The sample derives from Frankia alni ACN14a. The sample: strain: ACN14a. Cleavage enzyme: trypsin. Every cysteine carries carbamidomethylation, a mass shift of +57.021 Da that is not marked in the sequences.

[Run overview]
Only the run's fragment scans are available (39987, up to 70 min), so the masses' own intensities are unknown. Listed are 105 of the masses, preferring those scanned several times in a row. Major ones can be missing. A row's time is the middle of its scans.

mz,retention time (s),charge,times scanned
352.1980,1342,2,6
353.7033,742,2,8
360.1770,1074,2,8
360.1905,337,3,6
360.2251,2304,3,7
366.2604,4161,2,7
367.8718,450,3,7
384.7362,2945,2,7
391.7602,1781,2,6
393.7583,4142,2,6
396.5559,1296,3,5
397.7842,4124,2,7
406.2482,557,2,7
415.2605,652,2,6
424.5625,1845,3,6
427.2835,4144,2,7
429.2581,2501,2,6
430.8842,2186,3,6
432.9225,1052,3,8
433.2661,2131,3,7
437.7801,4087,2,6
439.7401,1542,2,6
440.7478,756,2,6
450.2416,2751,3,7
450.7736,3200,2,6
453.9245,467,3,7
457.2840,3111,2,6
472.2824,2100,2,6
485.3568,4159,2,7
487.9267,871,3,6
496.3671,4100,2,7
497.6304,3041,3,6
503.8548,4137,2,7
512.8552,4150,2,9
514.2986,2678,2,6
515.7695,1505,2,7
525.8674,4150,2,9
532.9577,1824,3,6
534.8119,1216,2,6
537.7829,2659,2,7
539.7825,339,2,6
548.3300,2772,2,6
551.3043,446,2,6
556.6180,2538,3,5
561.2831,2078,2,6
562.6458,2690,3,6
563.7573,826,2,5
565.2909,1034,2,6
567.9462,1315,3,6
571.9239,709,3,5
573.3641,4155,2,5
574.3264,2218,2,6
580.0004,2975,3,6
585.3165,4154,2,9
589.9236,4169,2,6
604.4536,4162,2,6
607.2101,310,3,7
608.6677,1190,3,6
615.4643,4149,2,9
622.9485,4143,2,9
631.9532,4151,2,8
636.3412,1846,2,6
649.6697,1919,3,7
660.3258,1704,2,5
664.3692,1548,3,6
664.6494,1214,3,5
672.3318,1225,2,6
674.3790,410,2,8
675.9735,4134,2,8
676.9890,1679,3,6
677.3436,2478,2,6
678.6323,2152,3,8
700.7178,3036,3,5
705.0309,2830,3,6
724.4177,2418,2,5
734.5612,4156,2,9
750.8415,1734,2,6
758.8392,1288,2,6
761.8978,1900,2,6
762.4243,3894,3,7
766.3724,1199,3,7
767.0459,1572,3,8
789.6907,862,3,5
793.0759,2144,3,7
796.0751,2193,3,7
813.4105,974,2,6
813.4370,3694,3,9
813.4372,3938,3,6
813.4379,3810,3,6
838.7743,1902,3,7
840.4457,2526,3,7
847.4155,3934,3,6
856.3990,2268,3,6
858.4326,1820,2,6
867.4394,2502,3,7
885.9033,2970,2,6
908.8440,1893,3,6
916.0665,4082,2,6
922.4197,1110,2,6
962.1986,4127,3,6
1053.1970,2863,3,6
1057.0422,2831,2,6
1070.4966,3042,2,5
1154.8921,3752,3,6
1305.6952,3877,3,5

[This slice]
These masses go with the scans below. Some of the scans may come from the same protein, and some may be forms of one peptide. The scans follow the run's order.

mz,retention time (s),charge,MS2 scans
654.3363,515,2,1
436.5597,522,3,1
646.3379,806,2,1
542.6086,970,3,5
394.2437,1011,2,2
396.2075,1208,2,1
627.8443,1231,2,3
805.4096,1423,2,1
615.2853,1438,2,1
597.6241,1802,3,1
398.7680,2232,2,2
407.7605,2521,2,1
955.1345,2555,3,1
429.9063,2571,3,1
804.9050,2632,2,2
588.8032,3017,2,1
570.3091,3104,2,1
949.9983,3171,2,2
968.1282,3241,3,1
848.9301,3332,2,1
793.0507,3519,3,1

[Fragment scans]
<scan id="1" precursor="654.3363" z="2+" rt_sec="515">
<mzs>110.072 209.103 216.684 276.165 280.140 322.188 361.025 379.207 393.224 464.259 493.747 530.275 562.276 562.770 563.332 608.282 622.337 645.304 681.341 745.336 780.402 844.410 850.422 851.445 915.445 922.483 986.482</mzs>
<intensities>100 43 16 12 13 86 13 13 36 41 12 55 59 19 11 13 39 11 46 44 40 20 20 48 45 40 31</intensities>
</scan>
Top candidate: LAHAAVHAAM[Oxidation]SGR
Posterior probability: 99%
Protein: ATP-dependent 6-phosphofructokinase (pfkA, Q0RHK8)
Ion assignments:
* 110.072 = Imm-H
* 322.188 = b3
* 562.276 = y11^2
* 530.275 = y11-CH4SO^2
* 851.445 = y9-CH4SO
* 681.341 = y7-CH4SO
* 915.445 = y9
* 745.336 = y7
* 209.103 = int. AH
* 464.259 = b5
* 922.483 = y10-CH4SO
* 622.337 = parent-CH4SO^2
* 393.224 = b4
* 986.482 = y10
* 844.410 = y8
* 379.207 = int. HAAV
* 280.140 = int. AHA
* 608.282 = y6
* 493.747 = y10^2
* 563.332 = b6

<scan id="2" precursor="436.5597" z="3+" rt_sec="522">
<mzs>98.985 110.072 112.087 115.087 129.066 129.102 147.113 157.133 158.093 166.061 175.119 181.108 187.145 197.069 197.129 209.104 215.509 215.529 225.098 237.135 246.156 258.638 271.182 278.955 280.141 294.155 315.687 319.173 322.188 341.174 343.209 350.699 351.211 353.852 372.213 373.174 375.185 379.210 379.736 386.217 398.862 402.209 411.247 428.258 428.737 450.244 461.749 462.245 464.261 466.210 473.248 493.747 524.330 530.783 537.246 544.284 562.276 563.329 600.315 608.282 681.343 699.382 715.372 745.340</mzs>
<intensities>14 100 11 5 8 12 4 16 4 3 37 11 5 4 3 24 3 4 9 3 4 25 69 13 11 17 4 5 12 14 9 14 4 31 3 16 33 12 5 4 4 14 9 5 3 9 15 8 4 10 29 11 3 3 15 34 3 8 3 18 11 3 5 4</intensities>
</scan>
Same neutral mass as scan 1, at another charge and at about the same time. Shared peaks include that scan's b3, b5, b6, y6, y7, y10^2 and y11^2.
Top candidate: LAHAAVHAAM[Oxidation]SGR
Posterior probability: 99%
Protein: ATP-dependent 6-phosphofructokinase (pfkA, Q0RHK8)
Ion assignments:
* 110.072 = Imm-H
* 175.119 = y1
* 544.284 = y6-CH4SO
* 375.185 = y11^3
* 473.248 = y5-CH4SO
* 608.282 = y6
* 373.174 = y7^2
* 157.133 = a2
* 461.749 = y10-CH4SO^2
* 537.246 = y5
* 402.209 = y4-CH4SO
* 350.699 = b7^2
* 341.174 = y7-CH4SO^2
* 322.188 = b3
* 379.210 = int. HAAV
* 681.343 = y7-CH4SO
* 112.087 = Imm-R-NH3
* 280.141 = int. AHA
* 493.747 = y10^2
* 466.210 = y4
* 225.098 = y4-NH3^2
* 563.329 = b6
* 319.173 = y3
* 464.261 = b5
* 745.340 = y7
* 158.093 = y1-NH3
* 398.862 = y12^3
* 386.217 = b8^2
* 562.276 = y11^2

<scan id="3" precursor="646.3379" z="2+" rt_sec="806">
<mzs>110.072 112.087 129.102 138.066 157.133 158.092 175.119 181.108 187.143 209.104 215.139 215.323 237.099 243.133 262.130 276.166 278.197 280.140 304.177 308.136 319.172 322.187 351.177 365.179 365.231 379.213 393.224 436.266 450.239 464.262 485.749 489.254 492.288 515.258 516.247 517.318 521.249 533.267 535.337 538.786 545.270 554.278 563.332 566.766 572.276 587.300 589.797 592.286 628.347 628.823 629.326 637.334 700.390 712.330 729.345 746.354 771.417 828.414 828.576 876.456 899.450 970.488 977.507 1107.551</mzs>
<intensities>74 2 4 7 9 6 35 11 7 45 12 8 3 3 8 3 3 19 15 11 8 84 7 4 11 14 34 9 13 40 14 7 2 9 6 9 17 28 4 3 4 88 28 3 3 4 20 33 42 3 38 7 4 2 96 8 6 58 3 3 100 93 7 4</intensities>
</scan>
Relative to scan 2, this peptide measures about 16.00 Da lighter. Recurring here: that scan's b3, b5, b6, y1 and y3. Shifted by that mass, divided by the ion's charge: scan 2's y5 to 521.249, y6 to 592.286, y7 to 729.345, y7^2 to 365.179, y10^2 to 485.749.
Top candidate: LAHAAVHAAMSGR
Posterior probability: 99%
Protein: ATP-dependent 6-phosphofructokinase (pfkA, Q0RHK8)
Ion assignments:
* 899.450 = y9
* 729.345 = y7
* 970.488 = y10
* 554.278 = y11^2
* 322.187 = b3
* 110.072 = Imm-H
* 828.414 = y8
* 209.104 = int. AH
* 464.262 = b5
* 175.119 = y1
* 393.224 = b4
* 592.286 = y6
* 563.332 = b6
* 589.797 = y12^2
* 280.140 = int. AHA
* 521.249 = y5
* 304.177 = b3-H2O
* 485.749 = y10^2
* 365.231 = a4
* 181.108 = int. AH-CO
* 157.133 = a2
* 436.266 = a5
* 319.172 = y3
* 351.177 = int. AHAA
* 637.334 = parent-H2O^2
* 158.092 = y1-NH3
* 545.270 = y11-H2O^2
* 535.337 = a6
* 700.390 = b7
* 1107.551 = y11
* 365.179 = y7^2
* 112.087 = Imm-R-NH3

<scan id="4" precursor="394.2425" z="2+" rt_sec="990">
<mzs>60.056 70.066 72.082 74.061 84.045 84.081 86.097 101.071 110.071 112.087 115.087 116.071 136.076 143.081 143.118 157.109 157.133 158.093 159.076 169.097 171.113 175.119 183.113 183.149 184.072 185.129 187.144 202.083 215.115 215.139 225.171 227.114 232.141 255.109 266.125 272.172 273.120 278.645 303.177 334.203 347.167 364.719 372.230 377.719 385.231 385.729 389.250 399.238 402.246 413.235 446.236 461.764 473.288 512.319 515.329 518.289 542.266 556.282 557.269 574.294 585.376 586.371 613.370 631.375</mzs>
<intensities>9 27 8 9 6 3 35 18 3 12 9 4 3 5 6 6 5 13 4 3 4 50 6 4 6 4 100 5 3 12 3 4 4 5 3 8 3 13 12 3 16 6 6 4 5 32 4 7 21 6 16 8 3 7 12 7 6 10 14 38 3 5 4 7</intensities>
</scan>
Top candidate: AATKLAGR
Posterior probability: 55%
Protein: Methylenetetrahydrofolate reductase (NAD(P)H) (FRAAL4249, Q0RHY2), if the peptide is right
Ion assignments:
* 175.119 = y1
* 86.097 = Imm-L/I
* 385.729 = parent-NH3^2
* 158.093 = y1-NH3
* 303.177 = y3
* 112.087 = Imm-R-NH3
* 115.087 = a2
* 74.061 = Imm-T
* 399.238 = y4-NH3
* 372.230 = b4
* 157.109 = y1-H2O
* 143.081 = b2
* 613.370 = b7
* 232.141 = y2
* 84.081 = Imm-K-NH3
* 215.115 = y2-NH3
* 585.376 = a7

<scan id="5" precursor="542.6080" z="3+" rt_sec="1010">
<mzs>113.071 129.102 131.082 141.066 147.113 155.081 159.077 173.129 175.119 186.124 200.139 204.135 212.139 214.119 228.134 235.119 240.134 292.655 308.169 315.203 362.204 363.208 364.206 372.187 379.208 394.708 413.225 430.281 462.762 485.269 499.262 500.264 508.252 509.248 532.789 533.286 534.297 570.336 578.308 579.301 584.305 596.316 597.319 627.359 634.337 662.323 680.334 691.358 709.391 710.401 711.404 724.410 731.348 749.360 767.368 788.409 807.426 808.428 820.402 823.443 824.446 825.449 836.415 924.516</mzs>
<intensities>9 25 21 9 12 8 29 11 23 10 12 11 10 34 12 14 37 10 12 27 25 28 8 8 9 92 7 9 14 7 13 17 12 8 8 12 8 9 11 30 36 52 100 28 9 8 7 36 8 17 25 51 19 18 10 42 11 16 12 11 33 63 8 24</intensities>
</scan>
Top candidate: VAHAEATSAPGGM[Oxidation]GVVR
Posterior probability: 99%
Protein: ATP-dependent 6-phosphofructokinase (pfkA, Q0RHK8)
Ion assignments:
* 394.708 = y8^2
* 724.410 = y8-CH4SO
* 788.409 = y8
* 691.358 = y7
* 627.359 = y7-CH4SO
* 175.119 = y1
* 749.360 = b8-H2O
* 508.252 = b5
* 820.402 = b9-H2O
* 308.169 = b3
* 767.368 = b8
* 634.337 = y6
* 430.281 = y4
* 379.208 = b4
* 570.336 = y6-CH4SO
* 662.323 = b7-H2O
* 680.334 = b7

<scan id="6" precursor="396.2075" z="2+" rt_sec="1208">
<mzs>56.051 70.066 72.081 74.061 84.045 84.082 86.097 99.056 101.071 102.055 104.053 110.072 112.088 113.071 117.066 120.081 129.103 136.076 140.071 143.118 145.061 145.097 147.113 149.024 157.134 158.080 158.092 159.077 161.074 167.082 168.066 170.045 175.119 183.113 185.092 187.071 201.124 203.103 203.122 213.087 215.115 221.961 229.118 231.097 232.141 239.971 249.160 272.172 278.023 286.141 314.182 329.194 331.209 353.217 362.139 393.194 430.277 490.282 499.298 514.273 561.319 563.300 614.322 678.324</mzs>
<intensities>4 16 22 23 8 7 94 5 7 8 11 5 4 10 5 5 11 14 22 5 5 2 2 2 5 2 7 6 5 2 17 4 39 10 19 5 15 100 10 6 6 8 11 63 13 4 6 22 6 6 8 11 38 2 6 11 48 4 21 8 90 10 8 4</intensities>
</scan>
Top candidate: TEMVVGR
Posterior probability: 99%
Protein: ATP-dependent 6-phosphofructokinase (pfkA, Q0RHK8)
Ion assignments:
* 203.103 = a2
* 561.319 = y5
* 231.097 = b2
* 430.277 = y4
* 175.119 = y1
* 331.209 = y3
* 74.061 = a1
* 72.081 = Imm-V
* 232.141 = y2
* 104.053 = Imm-M
* 84.045 = Imm-E-H2O
* 314.182 = y3-NH3
* 102.055 = Imm-E
* 158.092 = y1-NH3
* 215.115 = y2-NH3
* 213.087 = b2-H2O
* 362.139 = b3
* 112.088 = Imm-R-NH3

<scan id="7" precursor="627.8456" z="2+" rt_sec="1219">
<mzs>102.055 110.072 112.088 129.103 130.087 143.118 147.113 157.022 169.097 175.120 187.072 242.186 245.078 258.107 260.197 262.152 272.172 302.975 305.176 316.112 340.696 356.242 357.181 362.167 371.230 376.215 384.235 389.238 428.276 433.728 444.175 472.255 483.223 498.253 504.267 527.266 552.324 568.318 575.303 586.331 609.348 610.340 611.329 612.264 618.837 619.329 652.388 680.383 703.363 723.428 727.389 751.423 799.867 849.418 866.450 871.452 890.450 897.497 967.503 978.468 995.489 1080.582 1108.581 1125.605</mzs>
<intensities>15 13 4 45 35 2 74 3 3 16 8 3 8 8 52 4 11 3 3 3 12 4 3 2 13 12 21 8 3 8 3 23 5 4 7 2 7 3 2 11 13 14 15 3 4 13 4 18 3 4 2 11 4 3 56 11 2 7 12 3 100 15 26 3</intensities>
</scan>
Top candidate: unknown

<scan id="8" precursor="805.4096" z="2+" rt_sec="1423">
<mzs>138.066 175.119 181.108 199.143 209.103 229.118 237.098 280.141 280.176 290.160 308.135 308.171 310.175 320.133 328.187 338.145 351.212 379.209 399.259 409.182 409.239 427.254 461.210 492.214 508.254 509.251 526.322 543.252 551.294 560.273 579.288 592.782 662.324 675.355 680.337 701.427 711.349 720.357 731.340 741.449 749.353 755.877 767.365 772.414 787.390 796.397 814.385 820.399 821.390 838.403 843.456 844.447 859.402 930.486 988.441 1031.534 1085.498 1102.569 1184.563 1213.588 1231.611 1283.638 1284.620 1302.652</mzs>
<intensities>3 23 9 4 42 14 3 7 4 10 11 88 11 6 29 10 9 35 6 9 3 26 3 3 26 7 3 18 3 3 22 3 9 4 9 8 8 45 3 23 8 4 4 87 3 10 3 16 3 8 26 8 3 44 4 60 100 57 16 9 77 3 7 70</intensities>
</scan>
Relative to scan 5, this peptide measures about 16.00 Da lighter. The peaks in common include that scan's b3, b4, b5, b7, b8 and y1. Moved by the same mass: that scan's y7 to 675.355, y8 to 772.414.
Top candidate: VAHAEATSAPGGMGVVR
Posterior probability: 99%
Protein: ATP-dependent 6-phosphofructokinase (pfkA, Q0RHK8)
Ion assignments:
* 308.171 = b3
* 772.414 = y8
* 1231.611 = y13
* 1302.652 = y14
* 1031.534 = y11
* 1102.569 = y12
* 720.357 = y15^2
* 930.486 = y10
* 209.103 = int. AH
* 379.209 = b4
* 508.254 = b5
* 843.456 = y9
* 175.119 = y1
* 579.288 = b6
* 820.399 = b9-H2O
* 796.397 = parent-H2O^2
* 338.145 = int. HAE
* 290.160 = b3-H2O
* 181.108 = int. AH-CO
* 680.337 = b7
* 662.324 = b7-H2O
* 1213.588 = y13-H2O
* 351.212 = a4
* 409.182 = int. AHAE
* 711.349 = y15-H2O^2
* 838.403 = b9
* 749.353 = b8-H2O
* 280.141 = int. AHA
* 320.133 = int. HAE-H2O
* 199.143 = int. VV
* 767.365 = b8
* 675.355 = y7
* 755.877 = y16^2
* 280.176 = a3
* 551.294 = a6
Likely interfering peptide: EVVVVPSSSSGEAAHR/2 at m/z 805.91, with b2 229.118, b3 328.187, b4 427.254, b5 526.322, y8 814.385, y10 988.441, y11 1085.498, y12 1184.563, y13 1283.638

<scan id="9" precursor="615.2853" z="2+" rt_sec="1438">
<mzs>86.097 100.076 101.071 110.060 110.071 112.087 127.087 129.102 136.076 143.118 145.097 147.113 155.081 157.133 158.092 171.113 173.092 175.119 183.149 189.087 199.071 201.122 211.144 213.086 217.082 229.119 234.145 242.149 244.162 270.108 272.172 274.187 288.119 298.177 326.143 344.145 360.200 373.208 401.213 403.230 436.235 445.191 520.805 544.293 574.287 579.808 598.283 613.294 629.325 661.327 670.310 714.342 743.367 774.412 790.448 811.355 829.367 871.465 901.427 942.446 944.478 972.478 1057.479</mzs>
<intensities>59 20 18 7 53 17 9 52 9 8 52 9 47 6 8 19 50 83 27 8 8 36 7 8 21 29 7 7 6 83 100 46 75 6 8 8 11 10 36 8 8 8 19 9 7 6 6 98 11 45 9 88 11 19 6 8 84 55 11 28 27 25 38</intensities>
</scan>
Top candidate: ATDLDTPDEPR
Posterior probability: 99%
Protein: Acetyltransferase, GnaT family (FRAAL0536, Q0RT90)
Ion assignments:
* 272.172 = y2
* 613.294 = y5
* 829.367 = b8
* 175.119 = y1
* 270.108 = b3-H2O
* 288.119 = b3
* 86.097 = Imm-L/I
* 145.097 = a2
* 173.092 = b2
* 155.081 = b2-H2O
* 1057.479 = y9
* 401.213 = y3
* 201.122 = int. DL-CO
* 229.119 = int. DL
* 942.446 = y8
* 217.082 = int. TD
* 112.087 = Imm-R-NH3
* 213.086 = int. PD
* 189.087 = int. TD-CO
* 811.355 = b8-H2O
* 158.092 = y1-NH3
* 344.145 = int. DLD
* 445.191 = int. TDLD
* 199.071 = int. TD-H2O

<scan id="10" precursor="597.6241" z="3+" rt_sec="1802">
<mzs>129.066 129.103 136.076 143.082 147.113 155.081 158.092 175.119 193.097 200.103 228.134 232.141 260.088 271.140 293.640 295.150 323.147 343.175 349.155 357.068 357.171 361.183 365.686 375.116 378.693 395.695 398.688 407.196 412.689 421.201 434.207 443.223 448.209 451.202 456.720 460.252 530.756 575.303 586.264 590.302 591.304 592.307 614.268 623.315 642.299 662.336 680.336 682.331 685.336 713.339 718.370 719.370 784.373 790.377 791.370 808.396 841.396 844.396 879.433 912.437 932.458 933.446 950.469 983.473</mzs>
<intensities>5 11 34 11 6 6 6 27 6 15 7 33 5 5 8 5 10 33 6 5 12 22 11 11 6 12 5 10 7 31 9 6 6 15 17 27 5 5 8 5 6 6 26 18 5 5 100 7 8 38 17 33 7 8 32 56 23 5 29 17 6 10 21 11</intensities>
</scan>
Top candidate: AGGHQYVQAAQGYVEGR
Posterior probability: 99%
Protein: Uncharacterized protein (FRAAL4296, Q0RHT5)
Ion assignments:
* 680.336 = y6
* 808.396 = y7
* 713.339 = b7
* 136.076 = Imm-Y
* 232.141 = y2
* 343.175 = y3-H2O
* 791.370 = y7-NH3
* 421.201 = b8^2
* 879.433 = y8
* 175.119 = y1
* 460.252 = y4
* 614.268 = b6
* 841.396 = b8
* 361.183 = y3
* 950.469 = y9
* 623.315 = y5
* 456.720 = b9^2
* 912.437 = b9
* 451.202 = b5
* 200.103 = int. QA
* 395.695 = y7-H2O^2
* 357.171 = b7^2
* 983.473 = b10
* 143.082 = int. AA
* 933.446 = y9-NH3
* 323.147 = b4
* 790.377 = y7-H2O
* 412.689 = b8-NH3^2
* 228.134 = int. VQ
* 448.209 = b9-NH3^2
* 158.092 = a3
* 932.458 = y9-H2O
* 443.223 = y4-NH3
* 271.140 = int. QAA
* 129.066 = b2
* 295.150 = a4

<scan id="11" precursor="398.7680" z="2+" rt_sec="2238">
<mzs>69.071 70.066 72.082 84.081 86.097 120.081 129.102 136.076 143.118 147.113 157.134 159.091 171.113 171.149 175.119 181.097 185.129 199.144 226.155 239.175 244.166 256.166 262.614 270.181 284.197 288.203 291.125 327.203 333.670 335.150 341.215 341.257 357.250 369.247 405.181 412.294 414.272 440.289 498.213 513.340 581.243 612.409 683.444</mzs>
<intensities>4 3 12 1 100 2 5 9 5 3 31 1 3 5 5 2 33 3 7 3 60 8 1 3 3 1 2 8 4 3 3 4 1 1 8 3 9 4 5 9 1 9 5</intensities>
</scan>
Top candidate: IAVVGIPK
Posterior probability: 99%
Protein: ATP-dependent 6-phosphofructokinase (pfkA, Q0RHK8)
Ion assignments:
* 86.097 = Imm-L/I
* 244.166 = y2
* 185.129 = b2
* 157.134 = a2
* 72.082 = Imm-V
* 612.409 = y6
* 513.340 = y5
* 414.272 = y4
* 327.203 = int. AVVG
* 256.166 = int. VVG
* 226.155 = y2-H2O
* 143.118 = int. AV-CO
* 171.149 = int. VV-CO
* 683.444 = y7
* 129.102 = y1-H2O
* 440.289 = b5
* 284.197 = b3
* 412.294 = a5
* 70.066 = Imm-P
* 199.144 = int. VV
* 171.113 = int. AV
* 147.113 = y1
* 270.181 = int. AVV
* 369.247 = int. VVGI
* 84.081 = Imm-K-NH3
* 357.250 = y3

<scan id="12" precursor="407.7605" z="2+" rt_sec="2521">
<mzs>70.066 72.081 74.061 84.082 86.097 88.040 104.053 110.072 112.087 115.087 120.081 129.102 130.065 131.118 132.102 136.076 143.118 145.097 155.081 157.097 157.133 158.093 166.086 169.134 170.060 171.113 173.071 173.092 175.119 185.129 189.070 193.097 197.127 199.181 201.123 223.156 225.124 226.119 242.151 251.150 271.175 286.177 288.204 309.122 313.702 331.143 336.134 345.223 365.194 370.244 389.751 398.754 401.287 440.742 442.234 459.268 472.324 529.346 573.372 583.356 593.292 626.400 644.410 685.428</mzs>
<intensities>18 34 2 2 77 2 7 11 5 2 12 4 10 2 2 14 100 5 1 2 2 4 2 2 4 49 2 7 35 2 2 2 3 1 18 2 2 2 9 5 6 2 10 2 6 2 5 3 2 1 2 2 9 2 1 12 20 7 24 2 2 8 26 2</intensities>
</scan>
Top candidate: GLATALLR
Posterior probability: 99%
Protein: Acetyltransferase, GnaT family (FRAAL0536, Q0RT90)
Ion assignments:
* 143.118 = a2
* 86.097 = Imm-L/I
* 171.113 = b2
* 175.119 = y1
* 644.410 = y6
* 573.372 = y5
* 472.324 = y4
* 288.204 = y2
* 401.287 = y3
* 242.151 = b3
* 626.400 = y6-H2O
* 173.092 = int. AT
* 313.702 = y6-H2O^2
* 271.175 = y2-NH3
* 112.087 = Imm-R-NH3
* 145.097 = int. AT-CO
* 158.093 = y1-NH3
* 157.133 = int. LA-CO
* 398.754 = parent-H2O^2
* 185.129 = int. LA
* 74.061 = Imm-T
* 286.177 = int. LAT
* 370.244 = y7-H2O^2
* 155.081 = int. AT-H2O

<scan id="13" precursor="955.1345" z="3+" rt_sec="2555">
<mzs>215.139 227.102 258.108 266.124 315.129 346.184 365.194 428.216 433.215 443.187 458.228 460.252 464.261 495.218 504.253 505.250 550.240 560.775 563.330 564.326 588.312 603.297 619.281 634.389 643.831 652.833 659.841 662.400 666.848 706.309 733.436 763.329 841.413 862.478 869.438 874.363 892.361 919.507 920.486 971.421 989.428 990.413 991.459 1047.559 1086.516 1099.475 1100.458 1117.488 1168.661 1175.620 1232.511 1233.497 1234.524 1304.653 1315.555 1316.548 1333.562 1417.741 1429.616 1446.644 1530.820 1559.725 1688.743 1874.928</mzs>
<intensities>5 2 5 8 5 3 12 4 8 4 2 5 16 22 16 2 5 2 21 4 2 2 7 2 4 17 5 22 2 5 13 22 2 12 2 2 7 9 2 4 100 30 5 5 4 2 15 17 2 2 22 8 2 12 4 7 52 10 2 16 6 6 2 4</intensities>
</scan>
Top candidate: GHAVVVVAEGAGQELITDQPEGSDASGNR
Posterior probability: 99%
Protein: ATP-dependent 6-phosphofructokinase (pfkA, Q0RHK8)
Ion assignments:
* 989.428 = y10
* 1333.562 = y13
* 495.218 = y10^2
* 1232.511 = y12
* 662.400 = b7
* 763.329 = y8
* 563.330 = b6
* 652.833 = b14^2
* 1117.488 = y11
* 464.261 = b5
* 1446.644 = y14
* 504.253 = y5
* 1100.458 = y11-NH3
* 733.436 = b8
* 862.478 = b9
* 1304.653 = b14
* 365.194 = b4
* 1417.741 = b15
* 919.507 = b10
* 433.215 = y4
* 266.124 = b3
* 1316.548 = y13-NH3
* 619.281 = y6
* 1559.725 = y15
* 1530.820 = b16
* 315.129 = int. GQE
* 1047.559 = b12
* 550.240 = y11-H2O^2
* 460.252 = b10^2
* 258.108 = int. QE
* 706.309 = y7
* 215.139 = int. IT
* 643.831 = b14-H2O^2
* 428.216 = int. GQEL
* 1315.555 = y13-H2O
* 971.421 = y10-H2O
* 346.184 = y3
* 1429.616 = y14-NH3
* 1175.620 = b13
* 227.102 = int. PE
* 588.312 = b13^2
* 1099.475 = y11-H2O
* 874.363 = y9-H2O

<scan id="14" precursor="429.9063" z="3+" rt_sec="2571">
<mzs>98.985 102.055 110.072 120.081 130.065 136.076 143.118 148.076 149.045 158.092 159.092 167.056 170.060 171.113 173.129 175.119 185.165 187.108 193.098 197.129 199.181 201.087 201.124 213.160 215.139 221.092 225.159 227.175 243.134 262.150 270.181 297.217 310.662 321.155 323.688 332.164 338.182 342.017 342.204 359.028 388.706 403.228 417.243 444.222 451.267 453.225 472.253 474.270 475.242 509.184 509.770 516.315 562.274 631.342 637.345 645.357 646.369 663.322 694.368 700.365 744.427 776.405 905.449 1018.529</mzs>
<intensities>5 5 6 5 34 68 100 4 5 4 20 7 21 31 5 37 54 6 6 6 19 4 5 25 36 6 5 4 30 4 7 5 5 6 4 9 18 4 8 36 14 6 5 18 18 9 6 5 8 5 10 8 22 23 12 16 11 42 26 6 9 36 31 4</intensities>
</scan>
Top candidate: GLVLELTSHYR
Posterior probability: 99%
Protein: ATP-dependent 6-phosphofructokinase (pfkA, Q0RHK8)
Ion assignments:
* 143.118 = a2
* 136.076 = Imm-Y
* 185.165 = int. LV-CO
* 663.322 = y5
* 175.119 = y1
* 776.405 = y6
* 215.139 = int. LT
* 905.449 = y7
* 171.113 = b2
* 243.134 = int. LE
* 213.160 = int. LV
* 562.274 = y4
* 338.182 = y2
* 444.222 = y7-H2O^2
* 388.706 = y6^2
* 509.770 = y8^2
* 453.225 = y7^2
* 332.164 = y5^2
* 475.242 = y3
* 270.181 = b3
* 110.072 = Imm-H
* 197.129 = int. LT-H2O
* 321.155 = y2-NH3
* 102.055 = Imm-E
* 158.092 = y1-NH3
* 1018.529 = y8
Likely interfering peptide: LLDLVER/2 at m/z 429.26, with b2 227.175, b3 342.204, y3 403.228, y4 516.315, y5 631.342, y6 744.427

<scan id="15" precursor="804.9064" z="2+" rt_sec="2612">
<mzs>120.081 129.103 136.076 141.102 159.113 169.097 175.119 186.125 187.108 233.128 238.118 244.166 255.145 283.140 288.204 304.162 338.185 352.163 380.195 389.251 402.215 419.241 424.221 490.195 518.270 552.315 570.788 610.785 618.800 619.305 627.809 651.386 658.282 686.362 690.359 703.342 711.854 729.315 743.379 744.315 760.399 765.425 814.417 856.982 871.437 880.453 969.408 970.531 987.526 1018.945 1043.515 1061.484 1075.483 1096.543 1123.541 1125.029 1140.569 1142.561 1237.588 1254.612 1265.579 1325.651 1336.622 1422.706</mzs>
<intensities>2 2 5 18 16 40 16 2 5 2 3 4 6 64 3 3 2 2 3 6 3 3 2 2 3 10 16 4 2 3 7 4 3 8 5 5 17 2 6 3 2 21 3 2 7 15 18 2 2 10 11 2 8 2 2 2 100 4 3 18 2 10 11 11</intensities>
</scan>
Top candidate: SVPANPYDNVYTIR
Posterior probability: 99%
Protein: ATP-dependent 6-phosphofructokinase (pfkA, Q0RHK8)
Ion assignments:
* 1140.569 = y9
* 283.140 = int. PAN
* 169.097 = b2-H2O
* 765.425 = y6
* 1254.612 = y10
* 711.854 = y12^2
* 159.113 = a2
* 570.788 = y9^2
* 175.119 = y1
* 880.453 = y7
* 1422.706 = y12
* 1043.515 = y8
* 552.315 = y4
* 1325.651 = y11
* 627.809 = y10^2
* 389.251 = y3
* 703.342 = y12-NH3^2
* 136.076 = Imm-Y
* 187.108 = b2
* 651.386 = y5
* 619.305 = y10-H2O^2 13C
* 658.282 = int. PANPYD
* 288.204 = y2
* 380.195 = int. PANP
* 1237.588 = y10-NH3
* 618.800 = y10-H2O^2
* 1123.541 = y9-NH3
* 490.195 = int. NPYD

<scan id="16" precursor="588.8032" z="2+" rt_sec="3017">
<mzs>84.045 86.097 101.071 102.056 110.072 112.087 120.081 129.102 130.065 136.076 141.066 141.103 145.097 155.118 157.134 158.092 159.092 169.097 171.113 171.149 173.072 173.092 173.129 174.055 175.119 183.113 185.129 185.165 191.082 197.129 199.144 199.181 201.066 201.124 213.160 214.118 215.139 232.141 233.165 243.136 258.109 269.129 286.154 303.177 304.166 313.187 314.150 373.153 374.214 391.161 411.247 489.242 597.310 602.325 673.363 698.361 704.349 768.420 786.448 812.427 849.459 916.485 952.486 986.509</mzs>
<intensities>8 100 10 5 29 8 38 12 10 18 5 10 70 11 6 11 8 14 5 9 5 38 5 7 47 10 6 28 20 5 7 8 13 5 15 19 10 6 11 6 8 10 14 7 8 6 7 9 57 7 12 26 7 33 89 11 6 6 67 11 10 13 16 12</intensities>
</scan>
Top candidate: AGDRAAM[Oxidation]LAAGR as its M+1 isotope
Posterior probability: 30%
Ion assignments:
* 86.097 = Imm-L/I
* 374.214 = y4
* 175.119 = y1
* 286.154 = y3-NH3
* 158.092 = y1-NH3
* 101.071 = a2
* 112.087 = Imm-R-NH3
* 303.177 = y3
* 232.141 = y2
* 313.187 = int. LAAG

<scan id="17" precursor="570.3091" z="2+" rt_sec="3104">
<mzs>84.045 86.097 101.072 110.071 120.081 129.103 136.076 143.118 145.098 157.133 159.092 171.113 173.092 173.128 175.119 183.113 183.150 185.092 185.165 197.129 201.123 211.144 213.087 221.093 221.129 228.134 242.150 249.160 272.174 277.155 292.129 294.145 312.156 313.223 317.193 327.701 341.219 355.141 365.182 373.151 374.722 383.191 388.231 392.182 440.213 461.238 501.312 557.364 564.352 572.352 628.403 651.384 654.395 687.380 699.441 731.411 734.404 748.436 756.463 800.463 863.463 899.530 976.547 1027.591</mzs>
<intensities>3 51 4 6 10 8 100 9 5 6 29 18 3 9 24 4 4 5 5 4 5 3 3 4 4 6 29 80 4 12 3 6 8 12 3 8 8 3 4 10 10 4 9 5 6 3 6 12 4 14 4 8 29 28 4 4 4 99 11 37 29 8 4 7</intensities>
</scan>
Top candidate: YIDPSYLIR
Posterior probability: 99%
Protein: ATP-dependent 6-phosphofructokinase (pfkA, Q0RHK8)
Ion assignments:
* 136.076 = Imm-Y
* 748.436 = y6
* 249.160 = a2
* 86.097 = Imm-L/I
* 863.463 = y7
* 175.119 = y1
* 277.155 = b2
* 374.722 = y6^2
* 651.384 = y5
* 392.182 = b3
* 185.092 = int. PS
* 564.352 = y4
* 976.547 = y8
* 731.411 = y6-NH3
* 213.087 = int. DP
* 317.193 = y5-H2O^2
* 461.238 = int. PSYL

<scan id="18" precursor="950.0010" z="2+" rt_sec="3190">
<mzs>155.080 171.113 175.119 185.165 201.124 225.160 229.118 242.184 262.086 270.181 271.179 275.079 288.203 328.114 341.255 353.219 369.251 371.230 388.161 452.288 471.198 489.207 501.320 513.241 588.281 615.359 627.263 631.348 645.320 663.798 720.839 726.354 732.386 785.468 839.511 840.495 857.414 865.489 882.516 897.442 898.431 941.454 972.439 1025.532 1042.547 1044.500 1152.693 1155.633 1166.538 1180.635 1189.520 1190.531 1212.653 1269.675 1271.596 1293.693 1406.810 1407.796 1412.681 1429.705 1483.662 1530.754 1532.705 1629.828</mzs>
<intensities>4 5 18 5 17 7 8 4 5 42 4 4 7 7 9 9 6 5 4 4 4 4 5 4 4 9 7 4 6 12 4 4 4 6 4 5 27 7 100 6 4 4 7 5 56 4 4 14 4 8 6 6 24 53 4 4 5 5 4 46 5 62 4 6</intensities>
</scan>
Top candidate: VGIVTCGGLCPGLNNVIR
Posterior probability: 99%
Protein: ATP-dependent 6-phosphofructokinase (pfkA, Q0RHK8)
Ion assignments:
* 882.516 = y8
* 1530.754 = y14
* 1042.547 = y9
* 1269.675 = y12
* 1429.705 = y13
* 270.181 = b3
* 1212.653 = y11
* 175.119 = y1
* 201.124 = int. VT
* 1155.633 = y10
* 615.359 = y5
* 341.255 = a4
* 288.203 = y2
* 865.489 = y8-NH3
* 1629.828 = y15
* 369.251 = b4
* 785.468 = y7
* 371.230 = int. GIVT
* 501.320 = y4
* 171.113 = int. GI
* 262.086 = int. TC
* 1412.681 = y13-NH3
* 275.079 = int. CGG
* 452.288 = b5-H2O
* 155.080 = int. PG
* 726.354 = b8-H2O
* 271.179 = y2-NH3
* 242.184 = a3

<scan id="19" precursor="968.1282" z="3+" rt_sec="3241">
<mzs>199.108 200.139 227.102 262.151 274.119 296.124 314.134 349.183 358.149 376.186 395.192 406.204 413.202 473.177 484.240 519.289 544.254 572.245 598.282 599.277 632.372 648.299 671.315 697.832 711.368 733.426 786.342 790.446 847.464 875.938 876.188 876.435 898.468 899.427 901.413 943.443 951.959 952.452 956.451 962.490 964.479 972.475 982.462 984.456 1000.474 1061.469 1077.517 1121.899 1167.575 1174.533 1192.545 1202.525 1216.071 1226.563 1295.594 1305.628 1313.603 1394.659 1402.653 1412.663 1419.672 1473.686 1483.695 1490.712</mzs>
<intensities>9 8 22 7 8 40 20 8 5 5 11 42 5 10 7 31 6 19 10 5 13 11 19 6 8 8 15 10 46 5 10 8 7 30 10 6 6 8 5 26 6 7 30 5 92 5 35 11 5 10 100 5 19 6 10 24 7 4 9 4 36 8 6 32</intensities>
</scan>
Top candidate: YGHDVVDLTPESVANIDDDGGTILGSSR
Posterior probability: 99%
Protein: ATP-dependent 6-phosphofructokinase (pfkA, Q0RHK8)
Ion assignments:
* 1192.545 = y12
* 1000.474 = b9
* 847.464 = y9
* 406.204 = y4
* 296.124 = int. PES-H2O
* 1419.672 = y14
* 1077.517 = y11
* 1490.712 = y15
* 519.289 = y5
* 899.427 = b8
* 982.462 = b9-H2O
* 962.490 = y10
* 1305.628 = y13
* 227.102 = int. PE
* 314.134 = int. PES
* 671.315 = b6
* 572.245 = b5
* 786.342 = b7
* 632.372 = y6
* 648.299 = b12-H2O^2
* 790.446 = y8
* 1295.594 = b12-H2O
* 473.177 = b4
* 598.282 = int. PESVAN
* 1174.533 = y12-H2O
* 199.108 = int. TP
* 1402.653 = y14-NH3
* 1473.686 = y15-NH3
* 349.183 = y3
* 733.426 = y7
* 262.151 = y2
* 1313.603 = b12
* 972.475 = a9
* 484.240 = int. PESVA
* 1226.563 = b11
* 544.254 = a5
* 1483.695 = b14
* 951.959 = y19^2
* 697.832 = b13-H2O^2
* 943.443 = y19-NH3^2
* 358.149 = b3
* 413.202 = int. PESV
* 1412.663 = b13
* 1394.659 = b13-H2O

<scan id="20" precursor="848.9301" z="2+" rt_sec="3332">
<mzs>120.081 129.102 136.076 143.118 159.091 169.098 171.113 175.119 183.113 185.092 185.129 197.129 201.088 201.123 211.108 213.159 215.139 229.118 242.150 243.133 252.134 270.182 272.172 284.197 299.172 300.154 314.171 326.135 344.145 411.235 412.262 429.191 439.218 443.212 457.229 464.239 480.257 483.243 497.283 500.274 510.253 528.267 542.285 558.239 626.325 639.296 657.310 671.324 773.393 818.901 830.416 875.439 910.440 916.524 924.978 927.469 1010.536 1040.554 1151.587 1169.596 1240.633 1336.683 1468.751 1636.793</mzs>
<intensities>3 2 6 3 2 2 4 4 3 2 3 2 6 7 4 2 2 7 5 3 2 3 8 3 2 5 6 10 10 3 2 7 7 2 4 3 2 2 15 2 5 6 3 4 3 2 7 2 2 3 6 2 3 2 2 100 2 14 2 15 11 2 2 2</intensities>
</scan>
Top candidate: EVDLAELPGFEPAGPR
Posterior probability: 99%
Protein: ATP-dependent 6-phosphofructokinase (pfkA, Q0RHK8)
Ion assignments:
* 927.469 = y9
* 1169.596 = y11
* 497.283 = y5
* 1040.554 = y10
* 1240.633 = y12
* 344.145 = b3
* 326.135 = b3-H2O
* 272.172 = y2
* 201.123 = a2
* 657.310 = b6
* 229.118 = b2
* 439.218 = b4-H2O
* 314.171 = int. LAE
* 830.416 = y8
* 528.267 = b5
* 201.088 = int. AE
* 300.154 = int. DLA
* 510.253 = b5-H2O
* 457.229 = b4
* 175.119 = y1
* 211.108 = b2-H2O
* 626.325 = y6
* 464.239 = y9^2
* 910.440 = y9-NH3
* 185.129 = int. LA
* 120.081 = Imm-F
* 243.133 = int. EL
* 639.296 = b6-H2O
* 480.257 = y5-NH3
* 169.098 = int. PA
* 215.139 = int. EL-CO
* 1468.751 = y14
* 500.274 = a5
* 1336.683 = y13-NH3
* 1151.587 = y11-H2O
* 773.393 = y7

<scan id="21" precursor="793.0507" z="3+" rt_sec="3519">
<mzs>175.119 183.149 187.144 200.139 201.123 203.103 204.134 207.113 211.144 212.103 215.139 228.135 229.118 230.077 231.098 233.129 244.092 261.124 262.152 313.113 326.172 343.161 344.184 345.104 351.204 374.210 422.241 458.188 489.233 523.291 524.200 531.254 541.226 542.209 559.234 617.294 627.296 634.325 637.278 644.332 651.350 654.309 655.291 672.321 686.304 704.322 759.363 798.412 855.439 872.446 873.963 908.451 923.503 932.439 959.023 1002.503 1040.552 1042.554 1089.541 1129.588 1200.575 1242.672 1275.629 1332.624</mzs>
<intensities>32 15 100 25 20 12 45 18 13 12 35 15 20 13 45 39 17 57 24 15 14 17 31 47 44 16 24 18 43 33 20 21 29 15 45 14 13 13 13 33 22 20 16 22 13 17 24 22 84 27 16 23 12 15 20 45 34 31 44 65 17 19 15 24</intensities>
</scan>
Top candidate: TIDNDIPYIDQSFGFQTAFGK
Posterior probability: 99%
Protein: ATP-dependent 6-phosphofructokinase (pfkA, Q0RHK8)
Ion assignments:
* 187.144 = a2
* 855.439 = y8
* 261.124 = int. PY
* 345.104 = int. DND
* 204.134 = y2
* 1002.503 = y9
* 559.234 = b5
* 351.204 = y3
* 1089.541 = y10
* 489.233 = int. DIPY
* 233.129 = int. PY-CO
* 215.139 = b2
* 523.291 = y5
* 541.226 = b5-H2O
* 262.152 = y5^2
* 422.241 = y4
* 1332.624 = y12
* 651.350 = y6
* 798.412 = y7
* 672.321 = b6
* 654.309 = b6-H2O
* 229.118 = int. ID
* 201.123 = int. ID-CO
* 458.188 = int. IDND
* 244.092 = int. DQ
* 704.322 = int. PYIDQS
* 1200.575 = y11-NH3
* 343.161 = int. IDN
* 655.291 = b6-NH3
* 374.210 = int. IPY
* 542.209 = b5-NH3
* 932.439 = b8
* 183.149 = int. IP-CO
* 617.294 = int. PYIDQ
* 326.172 = y6^2
* 230.077 = int. DN
* 634.325 = y6-NH3
* 211.144 = int. IP

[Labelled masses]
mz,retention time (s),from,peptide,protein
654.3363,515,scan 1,LAHAAVHAAM[Oxidation]SGR,pfkA
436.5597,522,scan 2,LAHAAVHAAM[Oxidation]SGR,pfkA
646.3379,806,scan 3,LAHAAVHAAMSGR,pfkA
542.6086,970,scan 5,VAHAEATSAPGGM[Oxidation]GVVR,pfkA
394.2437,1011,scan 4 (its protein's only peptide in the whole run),AATKLAGR (uncertain),"Methylenetetrahydrofolate reductase (NAD(P)H) (Q0RHY2), if the peptide is right (rests on one peptide)"
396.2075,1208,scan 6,TEMVVGR,pfkA
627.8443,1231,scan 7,unknown,-
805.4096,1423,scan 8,VAHAEATSAPGGMGVVR,pfkA
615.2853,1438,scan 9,ATDLDTPDEPR,"Acetyltransferase, GnaT family (Q0RT90)"
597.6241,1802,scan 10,AGGHQYVQAAQGYVEGR,Uncharacterized protein (Q0RHT5)
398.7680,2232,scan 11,IAVVGIPK,pfkA
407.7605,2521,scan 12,GLATALLR,"Acetyltransferase, GnaT family (Q0RT90)"
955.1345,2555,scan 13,GHAVVVVAEGAGQELITDQPEGSDASGNR,pfkA
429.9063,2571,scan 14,GLVLELTSHYR,pfkA
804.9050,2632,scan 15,SVPANPYDNVYTIR,pfkA
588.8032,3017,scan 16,AGDRAAM[Oxidation]LAAGR as its M+1 isotope (only a guess),-
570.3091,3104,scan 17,YIDPSYLIR,pfkA
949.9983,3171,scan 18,VGIVTCGGLCPGLNNVIR,pfkA
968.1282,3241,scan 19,YGHDVVDLTPESVANIDDDGGTILGSSR,pfkA
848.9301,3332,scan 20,EVDLAELPGFEPAGPR,pfkA
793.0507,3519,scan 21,TIDNDIPYIDQSFGFQTAFGK,pfkA

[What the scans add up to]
- Scans 1, 2, 3, 5, 6, 8, 11, 13, 14, 15, 17, 18, 19, 20 and 21: 12 peptides of ATP-dependent 6-phosphofructokinase (pfkA, Q0RHK8). These scans cover residues 30-45, 57-85, 103-130, 176-204, 211-227, 277-305 and 333-375 of its 416 residues.
- Scans 9 and 12: 2 peptides of Acetyltransferase, GnaT family (FRAAL0536, Q0RT90). These scans cover residues 109-119 and 228-235 of its 291 residues.